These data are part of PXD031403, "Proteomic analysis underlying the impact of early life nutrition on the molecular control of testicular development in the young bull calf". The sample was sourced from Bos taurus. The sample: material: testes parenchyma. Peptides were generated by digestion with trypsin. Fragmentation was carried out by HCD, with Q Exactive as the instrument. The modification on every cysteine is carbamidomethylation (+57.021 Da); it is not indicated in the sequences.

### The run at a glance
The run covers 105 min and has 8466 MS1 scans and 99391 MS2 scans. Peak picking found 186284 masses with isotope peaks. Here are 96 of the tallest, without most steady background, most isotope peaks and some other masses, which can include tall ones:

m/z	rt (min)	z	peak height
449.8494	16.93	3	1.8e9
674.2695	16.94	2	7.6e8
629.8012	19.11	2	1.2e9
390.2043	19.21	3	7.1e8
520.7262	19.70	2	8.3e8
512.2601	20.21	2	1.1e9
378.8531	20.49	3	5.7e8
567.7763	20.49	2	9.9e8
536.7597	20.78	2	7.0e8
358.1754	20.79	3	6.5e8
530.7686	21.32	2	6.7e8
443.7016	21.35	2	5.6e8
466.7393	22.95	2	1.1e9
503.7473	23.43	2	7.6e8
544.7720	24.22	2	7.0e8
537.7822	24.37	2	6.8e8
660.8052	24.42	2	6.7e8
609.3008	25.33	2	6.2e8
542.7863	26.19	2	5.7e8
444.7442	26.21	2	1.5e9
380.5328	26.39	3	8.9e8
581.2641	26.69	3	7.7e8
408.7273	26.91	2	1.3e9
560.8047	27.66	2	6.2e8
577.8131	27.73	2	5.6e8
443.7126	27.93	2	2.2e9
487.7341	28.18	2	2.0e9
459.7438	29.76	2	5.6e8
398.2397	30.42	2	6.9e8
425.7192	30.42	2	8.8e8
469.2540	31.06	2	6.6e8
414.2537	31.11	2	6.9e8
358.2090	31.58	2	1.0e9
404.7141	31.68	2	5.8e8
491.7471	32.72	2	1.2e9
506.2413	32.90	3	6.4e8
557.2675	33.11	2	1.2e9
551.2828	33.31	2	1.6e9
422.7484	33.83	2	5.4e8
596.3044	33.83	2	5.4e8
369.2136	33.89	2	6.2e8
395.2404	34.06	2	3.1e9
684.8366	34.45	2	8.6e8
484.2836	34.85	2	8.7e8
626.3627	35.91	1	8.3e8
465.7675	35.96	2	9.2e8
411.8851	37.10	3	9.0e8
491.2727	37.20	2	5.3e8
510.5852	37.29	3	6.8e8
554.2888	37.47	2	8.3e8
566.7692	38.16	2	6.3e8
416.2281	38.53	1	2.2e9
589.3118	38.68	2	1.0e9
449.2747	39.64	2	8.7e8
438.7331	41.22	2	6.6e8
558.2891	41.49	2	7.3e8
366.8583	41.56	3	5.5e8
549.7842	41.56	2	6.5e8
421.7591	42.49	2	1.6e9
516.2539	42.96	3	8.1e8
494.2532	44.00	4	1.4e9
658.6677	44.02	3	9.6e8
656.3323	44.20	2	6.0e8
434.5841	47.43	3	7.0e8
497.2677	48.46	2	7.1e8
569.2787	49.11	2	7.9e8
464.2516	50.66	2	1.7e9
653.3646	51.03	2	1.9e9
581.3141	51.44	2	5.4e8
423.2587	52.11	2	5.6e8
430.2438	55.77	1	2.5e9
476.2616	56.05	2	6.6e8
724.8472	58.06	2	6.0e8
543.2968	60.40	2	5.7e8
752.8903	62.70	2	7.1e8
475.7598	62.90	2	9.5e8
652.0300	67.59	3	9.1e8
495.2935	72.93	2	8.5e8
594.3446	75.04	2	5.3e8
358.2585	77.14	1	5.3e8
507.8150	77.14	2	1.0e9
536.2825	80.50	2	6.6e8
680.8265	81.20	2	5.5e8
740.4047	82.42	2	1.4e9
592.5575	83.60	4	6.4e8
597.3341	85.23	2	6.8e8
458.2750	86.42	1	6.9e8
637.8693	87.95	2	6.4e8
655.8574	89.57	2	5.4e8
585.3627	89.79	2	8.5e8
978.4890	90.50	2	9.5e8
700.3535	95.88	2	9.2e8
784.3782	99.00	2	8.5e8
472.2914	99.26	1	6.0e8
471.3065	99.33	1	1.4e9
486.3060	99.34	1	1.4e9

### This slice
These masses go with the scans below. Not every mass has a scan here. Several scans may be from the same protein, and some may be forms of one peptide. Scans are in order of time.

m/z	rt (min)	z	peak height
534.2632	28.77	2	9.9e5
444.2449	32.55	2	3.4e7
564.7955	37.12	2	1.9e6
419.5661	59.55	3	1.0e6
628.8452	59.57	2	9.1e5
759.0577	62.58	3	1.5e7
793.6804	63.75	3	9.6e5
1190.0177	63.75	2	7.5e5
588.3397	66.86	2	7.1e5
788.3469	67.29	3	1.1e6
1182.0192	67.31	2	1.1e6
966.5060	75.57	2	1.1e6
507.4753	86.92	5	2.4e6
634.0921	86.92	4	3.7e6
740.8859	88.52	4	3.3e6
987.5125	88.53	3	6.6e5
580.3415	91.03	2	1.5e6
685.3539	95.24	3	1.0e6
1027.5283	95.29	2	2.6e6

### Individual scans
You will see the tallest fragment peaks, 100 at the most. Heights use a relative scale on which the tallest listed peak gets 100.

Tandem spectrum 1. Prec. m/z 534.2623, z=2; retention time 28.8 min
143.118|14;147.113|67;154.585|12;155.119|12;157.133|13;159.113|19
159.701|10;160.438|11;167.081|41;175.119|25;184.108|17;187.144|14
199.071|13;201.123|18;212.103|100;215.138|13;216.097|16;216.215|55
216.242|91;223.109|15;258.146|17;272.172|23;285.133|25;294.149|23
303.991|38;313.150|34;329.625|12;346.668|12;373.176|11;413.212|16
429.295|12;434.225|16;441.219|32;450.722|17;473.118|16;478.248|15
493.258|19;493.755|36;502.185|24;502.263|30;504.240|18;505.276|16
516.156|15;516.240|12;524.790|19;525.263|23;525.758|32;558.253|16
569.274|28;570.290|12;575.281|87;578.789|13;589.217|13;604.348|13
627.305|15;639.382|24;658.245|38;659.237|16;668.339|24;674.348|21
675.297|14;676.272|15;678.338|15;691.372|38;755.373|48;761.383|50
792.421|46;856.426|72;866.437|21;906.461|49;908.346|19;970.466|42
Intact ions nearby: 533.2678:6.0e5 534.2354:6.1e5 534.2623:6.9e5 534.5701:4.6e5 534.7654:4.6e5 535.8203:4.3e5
Proposed peptides:
#1 PNTSVQFM[Oxidation]K - 99%
From: Fatty acid synthase (FASN, Q71SP7)
Ion assignments:
b2 212.103
y7 856.426
y1 147.113
y6 755.373
y7-CH4SO 792.421
y8 970.466
y6-CH4SO 691.372
b3 313.150
precursor-NH3²⁺ 525.758
y3 441.219
precursor-CH4SO²⁺ 502.263
y4 569.274
y5 668.339
y2 294.149
precursor-H2O²⁺ 525.263
a2 184.108
y4-CH4SO 505.276
b6 627.305
y5-CH4SO 604.348

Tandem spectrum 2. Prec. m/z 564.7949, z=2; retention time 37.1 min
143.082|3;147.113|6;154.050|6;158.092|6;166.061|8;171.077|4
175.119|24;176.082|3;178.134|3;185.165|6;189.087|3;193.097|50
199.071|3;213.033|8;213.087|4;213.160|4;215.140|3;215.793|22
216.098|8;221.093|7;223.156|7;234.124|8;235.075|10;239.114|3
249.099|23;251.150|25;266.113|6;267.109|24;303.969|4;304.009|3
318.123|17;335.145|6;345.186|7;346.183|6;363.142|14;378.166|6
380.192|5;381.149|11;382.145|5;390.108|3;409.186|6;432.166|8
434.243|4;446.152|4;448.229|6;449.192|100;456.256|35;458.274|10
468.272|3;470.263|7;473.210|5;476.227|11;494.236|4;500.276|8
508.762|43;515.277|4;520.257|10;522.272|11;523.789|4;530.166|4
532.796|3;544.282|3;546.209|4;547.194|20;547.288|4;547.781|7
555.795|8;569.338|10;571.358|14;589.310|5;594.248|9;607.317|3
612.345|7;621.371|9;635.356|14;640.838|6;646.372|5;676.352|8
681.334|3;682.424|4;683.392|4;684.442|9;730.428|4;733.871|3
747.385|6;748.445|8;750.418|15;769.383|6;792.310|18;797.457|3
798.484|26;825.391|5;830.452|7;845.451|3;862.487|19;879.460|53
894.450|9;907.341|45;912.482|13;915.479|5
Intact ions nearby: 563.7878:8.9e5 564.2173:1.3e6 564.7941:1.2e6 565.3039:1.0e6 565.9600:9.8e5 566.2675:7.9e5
Proposed peptides:
#1 EHNLLLSM[Oxidation]R - 99%
From: Fatty acid synthase (FASN, Q71SP7)
Ion assignments:
y7-CH4SO 798.484
y1 175.119
b2 267.109
b2-H2O 249.099
y7 862.487
y5-CH4SO 571.358
b3-H2O 363.142
y5 635.356
b4-H2O 476.227
y4 522.272
b3 381.149
y4-CH4SO 458.274
y6-CH4SO 684.442
y8²⁺ 500.276
y6 748.445
precursor-H2O²⁺ 555.795
y3-CH4SO 345.186
y3 409.186
y1-NH3 158.092
b5-H2O 589.310
b4 494.236
y6-H2O 730.428
precursor-CH4SO²⁺ 532.796
b5 607.317
y8-CH4SO²⁺ 468.272
a2 239.114
y7-NH3 845.451
Further peaks fit a co-eluting peptide: SQDDIIPPSR (2+, m/z 564.29): b2 216.098, b4 446.152, y4 456.256, y5 569.338, y6 682.424, y7 797.457, y8 912.482

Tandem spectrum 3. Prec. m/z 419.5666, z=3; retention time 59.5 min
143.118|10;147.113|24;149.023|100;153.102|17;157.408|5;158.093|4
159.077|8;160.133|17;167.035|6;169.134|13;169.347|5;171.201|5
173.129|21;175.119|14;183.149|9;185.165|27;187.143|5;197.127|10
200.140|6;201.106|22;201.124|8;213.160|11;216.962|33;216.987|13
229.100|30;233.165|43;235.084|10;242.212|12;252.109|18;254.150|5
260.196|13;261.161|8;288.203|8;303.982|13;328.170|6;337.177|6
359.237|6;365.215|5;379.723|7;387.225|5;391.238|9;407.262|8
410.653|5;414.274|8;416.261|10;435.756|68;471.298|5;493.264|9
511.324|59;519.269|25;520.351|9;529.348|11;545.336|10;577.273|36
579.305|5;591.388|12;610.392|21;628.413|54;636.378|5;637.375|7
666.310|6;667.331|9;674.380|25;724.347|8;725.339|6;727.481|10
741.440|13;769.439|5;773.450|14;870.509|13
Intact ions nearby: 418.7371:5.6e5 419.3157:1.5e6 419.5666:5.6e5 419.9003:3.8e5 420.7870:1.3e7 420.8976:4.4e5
Proposed peptides:
#1 NHPLGM[Oxidation]AIFLK - 90%
From: Fatty acid synthase (FASN, Q71SP7)
Ion assignments:
b5 519.269
y1 147.113
b2 252.109
y2 260.196
y5 591.388
b2-NH3 235.084
y4 520.351
y3 407.262
b6 666.310

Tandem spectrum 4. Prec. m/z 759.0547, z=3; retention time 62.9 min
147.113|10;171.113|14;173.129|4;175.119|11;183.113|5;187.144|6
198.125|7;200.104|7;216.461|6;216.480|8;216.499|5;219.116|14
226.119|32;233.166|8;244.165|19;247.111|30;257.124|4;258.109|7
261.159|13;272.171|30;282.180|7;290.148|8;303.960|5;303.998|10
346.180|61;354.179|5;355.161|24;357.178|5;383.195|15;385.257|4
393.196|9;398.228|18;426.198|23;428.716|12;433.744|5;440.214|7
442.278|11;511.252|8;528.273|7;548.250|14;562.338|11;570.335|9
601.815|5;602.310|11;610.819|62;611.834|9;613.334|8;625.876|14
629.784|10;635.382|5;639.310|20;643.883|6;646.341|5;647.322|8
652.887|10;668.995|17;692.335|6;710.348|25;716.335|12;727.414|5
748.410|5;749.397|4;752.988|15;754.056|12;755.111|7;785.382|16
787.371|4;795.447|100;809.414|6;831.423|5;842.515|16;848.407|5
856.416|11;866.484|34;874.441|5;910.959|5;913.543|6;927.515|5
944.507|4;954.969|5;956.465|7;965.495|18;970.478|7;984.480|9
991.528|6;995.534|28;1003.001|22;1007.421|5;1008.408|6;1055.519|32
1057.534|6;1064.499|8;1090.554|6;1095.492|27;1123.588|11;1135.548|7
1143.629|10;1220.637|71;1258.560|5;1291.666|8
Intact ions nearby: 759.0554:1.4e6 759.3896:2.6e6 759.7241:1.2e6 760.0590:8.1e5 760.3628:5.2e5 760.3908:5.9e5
Proposed peptides:
#1 M[Oxidation]VVPGLDGAQAPQEAPQQGLPR - 99%
From: Fatty acid synthase (FASN, Q71SP7)
Ion assignments:
y7 795.447
y11 1220.637
y11²⁺ 610.819
b3 346.180
y8 866.484
b11 1055.519
internal-PQ 226.119
b2 247.111
y2 272.171
y9 995.534
b7-H2O 710.348
internal-PQE 355.161
internal-APQE 426.198
y7²⁺ 398.228
y19²⁺ 965.495
b8 785.382
internal-PGLD 383.195
a2 219.116
internal-GL 171.113
y10 1123.588
y11-NH3²⁺ 602.310
y4 442.278
y1 175.119
b9 856.416
y5 570.335
b10 984.480
internal-PGLDGA 511.252
b6 613.334
y12 1291.666
internal-AQ 200.104
b3-CH4SO 282.180
internal-PGLDG 440.214
internal-QE 258.109
internal-PQ-CO 198.125
b12-NH3 1135.548
y11-H2O²⁺ 601.815
internal-PQQ 354.179
b2-CH4SO 183.113
y8²⁺ 433.744
internal-LDGA 357.178
y12²⁺ 646.341
y3 385.257
internal-QQ 257.124

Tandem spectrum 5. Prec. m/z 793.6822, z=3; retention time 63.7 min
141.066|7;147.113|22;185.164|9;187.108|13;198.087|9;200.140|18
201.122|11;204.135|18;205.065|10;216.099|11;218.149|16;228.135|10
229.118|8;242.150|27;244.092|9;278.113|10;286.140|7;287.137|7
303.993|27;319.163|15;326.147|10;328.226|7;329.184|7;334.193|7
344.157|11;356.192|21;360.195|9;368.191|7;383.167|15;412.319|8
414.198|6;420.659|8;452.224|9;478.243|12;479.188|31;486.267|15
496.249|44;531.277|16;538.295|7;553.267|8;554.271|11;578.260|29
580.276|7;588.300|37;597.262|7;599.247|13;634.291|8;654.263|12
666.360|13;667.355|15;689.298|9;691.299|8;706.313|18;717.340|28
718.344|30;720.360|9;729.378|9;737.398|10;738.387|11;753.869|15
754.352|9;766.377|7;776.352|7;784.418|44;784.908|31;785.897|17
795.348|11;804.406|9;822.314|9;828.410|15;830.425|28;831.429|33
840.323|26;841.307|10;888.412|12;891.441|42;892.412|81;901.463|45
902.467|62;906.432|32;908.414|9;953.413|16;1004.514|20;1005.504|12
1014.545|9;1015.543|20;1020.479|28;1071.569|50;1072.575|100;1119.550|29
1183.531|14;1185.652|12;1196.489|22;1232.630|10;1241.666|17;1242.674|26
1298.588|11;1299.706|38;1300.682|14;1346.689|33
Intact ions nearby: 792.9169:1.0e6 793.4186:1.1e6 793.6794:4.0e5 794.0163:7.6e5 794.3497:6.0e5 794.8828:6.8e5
Proposed peptides:
#1 M[Oxidation]GSAYQEGLGADYNLSQVCDGK - 99%
From: Fatty acid synthase (FASN, Q71SP7)
Ion assignments:
y8 906.432
y4 479.188
y5 578.260
y9 1020.479
b8 840.323
b12 1196.489
y1 147.113
y6 706.313
y2 204.135
b9 953.413
y3 319.163
y10 1183.531
y2-NH3 187.108
y8-H2O 888.412
b6 654.263
y11 1298.588
b2 205.065
b8-H2O 822.314
y6-NH3 689.298
b2-CH4SO 141.066

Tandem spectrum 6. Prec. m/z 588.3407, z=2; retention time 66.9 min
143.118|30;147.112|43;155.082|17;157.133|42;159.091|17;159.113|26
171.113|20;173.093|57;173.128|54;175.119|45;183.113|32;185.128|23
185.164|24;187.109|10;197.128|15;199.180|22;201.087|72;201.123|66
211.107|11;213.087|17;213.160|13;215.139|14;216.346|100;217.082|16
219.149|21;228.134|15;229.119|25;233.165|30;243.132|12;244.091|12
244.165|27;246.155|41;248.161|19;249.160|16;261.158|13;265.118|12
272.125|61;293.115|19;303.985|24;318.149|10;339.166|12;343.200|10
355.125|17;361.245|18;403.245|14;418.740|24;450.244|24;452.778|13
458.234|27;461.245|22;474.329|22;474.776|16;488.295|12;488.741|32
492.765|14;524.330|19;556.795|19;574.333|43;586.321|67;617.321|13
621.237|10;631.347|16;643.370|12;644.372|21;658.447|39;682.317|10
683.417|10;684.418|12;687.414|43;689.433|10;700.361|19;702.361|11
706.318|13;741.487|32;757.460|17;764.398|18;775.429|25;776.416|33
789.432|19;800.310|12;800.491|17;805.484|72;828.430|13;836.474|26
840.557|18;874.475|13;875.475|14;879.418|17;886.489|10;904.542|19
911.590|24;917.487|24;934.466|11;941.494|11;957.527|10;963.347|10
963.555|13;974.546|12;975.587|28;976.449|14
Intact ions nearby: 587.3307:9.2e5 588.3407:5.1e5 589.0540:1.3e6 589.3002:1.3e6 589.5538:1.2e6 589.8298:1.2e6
Proposed peptides:
#1 AEAVM[Oxidation]AILLTK - 99%
From: a variant or close relative of Fatty acid synthase (FASN, Q71SP7)
Ion assignments:
b2 201.087
y7 805.484
b3 272.125
a2 173.093
y1 147.112
y6 658.447
y7-CH4SO 741.487
y9 975.587
y9-CH4SO 911.590
y4 474.329
y2 248.161
y8 904.542
y3 361.245
y8-CH4SO 840.557
y7²⁺ 403.245
y8²⁺ 452.778
y9²⁺ 488.295
b7 702.361
internal-AVM[Oxidation] 318.149

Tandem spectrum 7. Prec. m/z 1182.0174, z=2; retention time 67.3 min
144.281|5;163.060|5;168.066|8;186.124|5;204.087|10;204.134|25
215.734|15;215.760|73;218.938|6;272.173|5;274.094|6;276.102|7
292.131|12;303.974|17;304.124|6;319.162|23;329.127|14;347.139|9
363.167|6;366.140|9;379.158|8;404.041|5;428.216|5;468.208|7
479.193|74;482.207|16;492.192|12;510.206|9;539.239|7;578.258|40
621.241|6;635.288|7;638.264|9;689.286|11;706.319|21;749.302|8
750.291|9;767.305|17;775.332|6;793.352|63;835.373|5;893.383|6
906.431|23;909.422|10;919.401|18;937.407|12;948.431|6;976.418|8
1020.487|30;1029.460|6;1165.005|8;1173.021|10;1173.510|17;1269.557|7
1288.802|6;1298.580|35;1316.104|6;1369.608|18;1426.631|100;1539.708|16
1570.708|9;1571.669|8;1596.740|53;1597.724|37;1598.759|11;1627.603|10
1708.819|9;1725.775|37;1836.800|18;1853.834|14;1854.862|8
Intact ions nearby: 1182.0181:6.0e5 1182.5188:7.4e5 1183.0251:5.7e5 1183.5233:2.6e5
Against scan 5, the neutral mass is about 16.00 Da lighter. Recurring here: scan 5's y2, y3, y4, y5, y6, y8, y9 and y11. Shifted by that mass: that scan's b6 to 638.264, b9 to 937.407.
Proposed peptides:
#1 MGSAYQEGLGADYNLSQVCDGK - 99%
From: Fatty acid synthase (FASN, Q71SP7)
Ion assignments:
y13 1426.631
y4 479.193
y7 793.352
y15 1596.740
y5 578.258
y16 1725.775
y11 1298.580
y9 1020.487
y2 204.134
y8 906.431
y3 319.162
y6 706.319
b9-H2O 919.401
y12 1369.608
y17-NH3 1836.800
b7 767.305
precursor-NH3²⁺ 1173.510
a5 482.207
y14 1539.708
b4-H2O 329.127
y17 1853.834
b9 937.407
b5-H2O 492.192
internal-YQ 292.131
y6-NH3 689.286
precursor-H2O²⁺ 1173.021
b5 510.206
b15 1570.708
b4 347.139
b6 638.264
b7-H2O 749.302
b10-H2O 976.418
b3 276.102
b6-NH3 621.241
internal-AYQ 363.167
y7-H2O 775.332
y2-H2O 186.124
internal-QEGL 428.216

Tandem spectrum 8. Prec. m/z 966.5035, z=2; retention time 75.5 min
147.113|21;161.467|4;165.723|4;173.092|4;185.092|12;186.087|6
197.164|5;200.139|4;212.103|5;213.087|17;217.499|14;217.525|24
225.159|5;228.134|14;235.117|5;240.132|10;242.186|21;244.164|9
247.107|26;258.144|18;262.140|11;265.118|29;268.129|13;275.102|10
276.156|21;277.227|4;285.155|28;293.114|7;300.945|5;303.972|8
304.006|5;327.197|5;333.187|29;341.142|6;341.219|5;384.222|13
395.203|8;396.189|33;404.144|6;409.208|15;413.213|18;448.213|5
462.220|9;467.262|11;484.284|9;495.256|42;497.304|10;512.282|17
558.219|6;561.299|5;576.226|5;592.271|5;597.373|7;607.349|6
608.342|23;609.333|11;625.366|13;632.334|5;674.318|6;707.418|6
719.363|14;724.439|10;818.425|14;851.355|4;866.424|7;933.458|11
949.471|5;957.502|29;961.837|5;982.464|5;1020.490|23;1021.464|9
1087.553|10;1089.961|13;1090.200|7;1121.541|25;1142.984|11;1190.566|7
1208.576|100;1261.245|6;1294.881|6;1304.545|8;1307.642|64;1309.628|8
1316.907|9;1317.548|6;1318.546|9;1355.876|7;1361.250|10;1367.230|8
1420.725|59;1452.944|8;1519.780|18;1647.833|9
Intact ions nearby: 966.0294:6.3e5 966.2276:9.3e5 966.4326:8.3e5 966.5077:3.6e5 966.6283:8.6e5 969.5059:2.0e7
Proposed peptides:
#1 QGVQVLVSTSDVSALDGTR - 99%
From: a variant or close relative of Fatty acid synthase (FASN, Q71SP7)
Ion assignments:
y12 1208.576
y13 1307.642
y14 1420.725
b5-NH3 495.256
b4-NH3 396.189
precursor-H2O²⁺ 957.502
y3 333.187
b3 285.155
y11 1121.541
b6-NH3 608.342
y10 1020.490
internal-VSA 258.144
y15 1519.780
b4 413.213
b5 512.282
internal-VQ 228.134
y7 719.363
internal-GVQV 384.222
b3-NH3 268.129
b6 625.366
y9 933.458
b7 724.439
internal-VSA-H2O 240.132
a5 484.284
b4-H2O 395.203
y12-H2O 1190.566
a6 597.373
b6-H2O 607.349
b2 186.087
y6 632.334
y5 561.299
internal-QVL 341.219
y4 448.213
internal-VQ-CO 200.139

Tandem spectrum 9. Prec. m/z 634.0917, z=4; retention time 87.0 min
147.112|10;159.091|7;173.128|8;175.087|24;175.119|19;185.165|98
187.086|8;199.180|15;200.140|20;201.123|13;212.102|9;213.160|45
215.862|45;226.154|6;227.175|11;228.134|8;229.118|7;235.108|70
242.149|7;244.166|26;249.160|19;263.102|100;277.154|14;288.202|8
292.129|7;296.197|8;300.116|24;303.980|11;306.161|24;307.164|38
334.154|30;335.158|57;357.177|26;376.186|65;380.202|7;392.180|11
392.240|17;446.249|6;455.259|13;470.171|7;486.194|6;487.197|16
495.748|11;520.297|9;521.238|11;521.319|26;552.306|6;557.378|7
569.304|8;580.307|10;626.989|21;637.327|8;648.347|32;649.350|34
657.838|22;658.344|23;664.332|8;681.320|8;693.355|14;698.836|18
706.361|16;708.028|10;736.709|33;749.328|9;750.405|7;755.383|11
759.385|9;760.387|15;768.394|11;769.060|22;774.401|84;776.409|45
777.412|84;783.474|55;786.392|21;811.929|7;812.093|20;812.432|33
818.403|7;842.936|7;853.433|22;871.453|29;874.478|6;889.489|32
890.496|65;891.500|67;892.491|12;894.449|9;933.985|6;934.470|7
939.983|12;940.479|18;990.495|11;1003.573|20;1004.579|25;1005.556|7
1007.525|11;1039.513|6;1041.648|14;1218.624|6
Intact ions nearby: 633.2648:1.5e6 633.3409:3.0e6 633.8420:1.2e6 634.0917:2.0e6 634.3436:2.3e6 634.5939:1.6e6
Proposed peptides:
#1 VLLSLEHGLWAPNLHFHNPNPK - 99%
From: Fatty acid synthase (FASN, Q71SP7)
Ion assignments:
a2 185.165
y20³⁺ 774.401
b2 213.160
y21³⁺ iso1 812.432
y19³⁺ 736.709
y15²⁺ 871.453
y2 244.166
y11²⁺ iso1 658.344
y11²⁺ 657.838
y7 853.433
y16³⁺ 626.989
y13²⁺ 786.392
y21³⁺ 812.093
y16²⁺ iso1 940.479
y6 706.361
y12²⁺ 693.355
y4 455.259
y16²⁺ 939.983
y8 990.495
y8²⁺ 495.748
y1 147.112
y4²⁺ 228.134
y5 569.304
imm W 159.091
y14²⁺ 842.936
y2-H2O 226.154
Further peaks fit a co-eluting peptide: DFLLQQTMLR (2+, m/z 632.84): y1 175.119, b2 263.102, y2 288.202, b3 376.186, y5 648.347, y6 776.409, y7 889.489

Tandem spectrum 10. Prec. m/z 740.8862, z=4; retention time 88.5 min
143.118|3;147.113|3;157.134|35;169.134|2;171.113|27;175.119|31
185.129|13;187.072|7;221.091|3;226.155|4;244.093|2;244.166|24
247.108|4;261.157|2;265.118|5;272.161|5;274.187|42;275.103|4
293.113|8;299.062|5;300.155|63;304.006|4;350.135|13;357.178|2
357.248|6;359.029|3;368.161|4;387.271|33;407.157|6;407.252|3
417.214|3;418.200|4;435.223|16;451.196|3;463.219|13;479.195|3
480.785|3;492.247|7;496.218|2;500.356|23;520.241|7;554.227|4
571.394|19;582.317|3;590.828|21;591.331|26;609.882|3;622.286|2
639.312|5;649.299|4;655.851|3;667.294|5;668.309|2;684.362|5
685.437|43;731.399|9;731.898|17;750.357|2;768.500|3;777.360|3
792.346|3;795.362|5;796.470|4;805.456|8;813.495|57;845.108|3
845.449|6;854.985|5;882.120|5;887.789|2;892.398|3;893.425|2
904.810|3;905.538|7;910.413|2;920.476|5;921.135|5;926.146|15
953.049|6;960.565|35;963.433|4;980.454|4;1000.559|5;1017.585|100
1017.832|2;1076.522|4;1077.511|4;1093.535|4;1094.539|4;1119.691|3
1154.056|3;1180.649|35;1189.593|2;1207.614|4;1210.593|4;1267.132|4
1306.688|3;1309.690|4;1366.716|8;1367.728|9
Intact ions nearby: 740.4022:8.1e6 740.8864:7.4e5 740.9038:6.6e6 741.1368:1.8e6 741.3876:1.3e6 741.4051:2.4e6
Proposed peptides:
#1 ALDQNM[Oxidation]EHTPVVFEDVTLHQAVILPK - 90%
From: Fatty acid synthase (FASN, Q71SP7)
Ion assignments:
b3 300.155
a2 157.134
y2 244.166
y24³⁺ 926.146
b2 185.129
y14²⁺ 805.456
y22³⁺ iso1 845.449
y17²⁺ 953.049
y3 357.248
a3 272.161
y15²⁺ 854.985
y2-H2O 226.155
b17-NH3²⁺ 963.433
y22³⁺ 845.108
y7 768.500
y1 147.113
y10 1119.691
y11²⁺ 609.882
y23³⁺ 887.789
Further peaks fit a co-eluting peptide: LGEYGFQNALIVR (2+, m/z 740.40): b2 171.113, y1 175.119, y2 274.187, y3 387.271, b4 463.219, y4 500.356, b5 520.241, y5 571.394, y6 685.437, y7 813.495, y8 960.565, b9 980.454, y9 1017.585, b10 1093.535, y10 1180.649, y11 1309.690, y12 1366.716

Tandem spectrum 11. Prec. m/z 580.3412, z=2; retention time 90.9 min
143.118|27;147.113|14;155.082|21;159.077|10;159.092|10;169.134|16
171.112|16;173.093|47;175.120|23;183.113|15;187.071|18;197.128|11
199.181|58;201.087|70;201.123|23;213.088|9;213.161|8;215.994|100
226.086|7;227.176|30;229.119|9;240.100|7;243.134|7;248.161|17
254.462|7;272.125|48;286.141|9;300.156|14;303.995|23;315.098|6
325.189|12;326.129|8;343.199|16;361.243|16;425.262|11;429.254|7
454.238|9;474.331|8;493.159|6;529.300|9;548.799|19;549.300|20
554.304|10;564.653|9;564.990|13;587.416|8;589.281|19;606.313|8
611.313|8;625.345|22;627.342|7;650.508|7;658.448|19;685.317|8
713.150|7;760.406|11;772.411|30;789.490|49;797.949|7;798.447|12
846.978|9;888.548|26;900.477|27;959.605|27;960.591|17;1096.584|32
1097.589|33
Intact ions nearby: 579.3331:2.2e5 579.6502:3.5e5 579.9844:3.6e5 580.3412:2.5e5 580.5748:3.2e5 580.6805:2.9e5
Against scan 6, the neutral mass is about 16.00 Da lighter. Shared peaks include that scan's b2, b3, y1, y2, y3, y4 and y6. Moved by the same mass: scan 6's y7 to 789.490, y8 to 888.548, y9 to 959.605.
Proposed peptides:
#1 AEAVMAILLTK - 99%
From: a variant or close relative of Fatty acid synthase (FASN, Q71SP7)
Ion assignments:
b2 201.087
y7 789.490
b3 272.125
a2 173.093
y9 959.605
y8 888.548
y6 658.448
y2 248.161
y3 361.243
internal-EAV 300.156
y1 147.113
y5 587.416
y4 474.331
internal-MAIL 429.254
Further peaks fit a co-eluting peptide: LLGELDPVQFAELHR (3+, m/z 579.65): y1 175.120, b2 227.176, y3 425.262, y4 554.304, y5 625.345, y6 772.411

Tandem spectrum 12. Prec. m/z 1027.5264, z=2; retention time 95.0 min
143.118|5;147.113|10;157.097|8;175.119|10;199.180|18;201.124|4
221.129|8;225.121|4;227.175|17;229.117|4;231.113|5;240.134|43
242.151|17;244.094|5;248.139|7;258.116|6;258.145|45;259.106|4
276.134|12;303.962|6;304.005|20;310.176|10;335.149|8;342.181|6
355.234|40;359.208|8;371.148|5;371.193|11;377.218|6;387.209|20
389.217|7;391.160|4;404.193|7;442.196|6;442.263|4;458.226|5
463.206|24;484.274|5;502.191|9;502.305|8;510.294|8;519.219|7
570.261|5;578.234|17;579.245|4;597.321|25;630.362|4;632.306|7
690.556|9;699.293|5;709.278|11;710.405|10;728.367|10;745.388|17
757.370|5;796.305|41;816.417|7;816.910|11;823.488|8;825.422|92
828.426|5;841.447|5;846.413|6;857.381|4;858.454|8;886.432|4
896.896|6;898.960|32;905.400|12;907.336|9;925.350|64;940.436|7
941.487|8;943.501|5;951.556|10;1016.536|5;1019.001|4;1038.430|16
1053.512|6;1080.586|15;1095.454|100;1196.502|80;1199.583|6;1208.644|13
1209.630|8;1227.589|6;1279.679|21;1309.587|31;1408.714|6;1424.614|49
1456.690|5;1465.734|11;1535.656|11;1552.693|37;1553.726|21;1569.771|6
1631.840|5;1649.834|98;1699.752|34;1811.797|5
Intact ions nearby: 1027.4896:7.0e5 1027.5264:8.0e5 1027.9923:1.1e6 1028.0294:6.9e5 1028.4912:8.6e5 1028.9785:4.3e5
Proposed peptides:
#1 GVTFPSGEAQEQLISSLYK - 99%
From: Fatty acid synthase (FASN, Q71SP7)
Ion assignments:
y15 1649.834
y15²⁺ 825.422
b3 258.145
b3-H2O 240.134
internal-QLI 355.234
y16²⁺ 898.960
y5 597.321
y11 1279.679
b4-H2O 387.209
y9 1080.586
y10 1208.644
y15-NH3²⁺ 816.910
y13 1465.734
internal-EQL 371.193
y1 147.113
y6 710.405
y2 310.176
y8 951.556
y7 823.488
y4 510.294
b2 157.097
y15-H2O²⁺ 816.417
b9 846.413
internal-PSGEA 442.196
y12 1408.714
internal-EQLI 484.274
y15-H2O 1631.840
precursor-NH3²⁺ 1019.001
internal-QLIS 442.263

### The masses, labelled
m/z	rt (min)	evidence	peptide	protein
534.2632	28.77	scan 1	PNTSVQFM[Oxidation]K	FASN
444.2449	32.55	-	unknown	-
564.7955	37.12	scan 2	EHNLLLSM[Oxidation]R	FASN
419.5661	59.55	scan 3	NHPLGM[Oxidation]AIFLK	FASN
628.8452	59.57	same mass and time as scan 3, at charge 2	NHPLGM[Oxidation]AIFLK	FASN
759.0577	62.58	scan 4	M[Oxidation]VVPGLDGAQAPQEAPQQGLPR	FASN
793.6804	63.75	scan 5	M[Oxidation]GSAYQEGLGADYNLSQVCDGK	FASN
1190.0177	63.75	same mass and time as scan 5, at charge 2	M[Oxidation]GSAYQEGLGADYNLSQVCDGK	FASN
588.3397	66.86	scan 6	AEAVM[Oxidation]AILLTK	a variant or close relative of FASN
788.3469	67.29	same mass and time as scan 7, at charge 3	MGSAYQEGLGADYNLSQVCDGK	FASN
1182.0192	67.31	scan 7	MGSAYQEGLGADYNLSQVCDGK	FASN
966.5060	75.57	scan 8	QGVQVLVSTSDVSALDGTR	a variant or close relative of FASN
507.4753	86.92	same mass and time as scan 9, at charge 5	VLLSLEHGLWAPNLHFHNPNPK	FASN
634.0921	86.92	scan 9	VLLSLEHGLWAPNLHFHNPNPK	FASN
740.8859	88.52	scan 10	ALDQNM[Oxidation]EHTPVVFEDVTLHQAVILPK	FASN
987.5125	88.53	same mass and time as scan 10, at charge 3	ALDQNM[Oxidation]EHTPVVFEDVTLHQAVILPK	FASN
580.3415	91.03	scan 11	AEAVMAILLTK	a variant or close relative of FASN
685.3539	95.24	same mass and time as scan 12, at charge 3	GVTFPSGEAQEQLISSLYK	FASN
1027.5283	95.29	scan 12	GVTFPSGEAQEQLISSLYK	FASN

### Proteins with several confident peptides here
- Scans 1, 2, 3, 4, 5, 6, 7, 8, 9, 10, 11 and 12: 10 peptides of Fatty acid synthase (FASN, Q71SP7) or of its close relatives.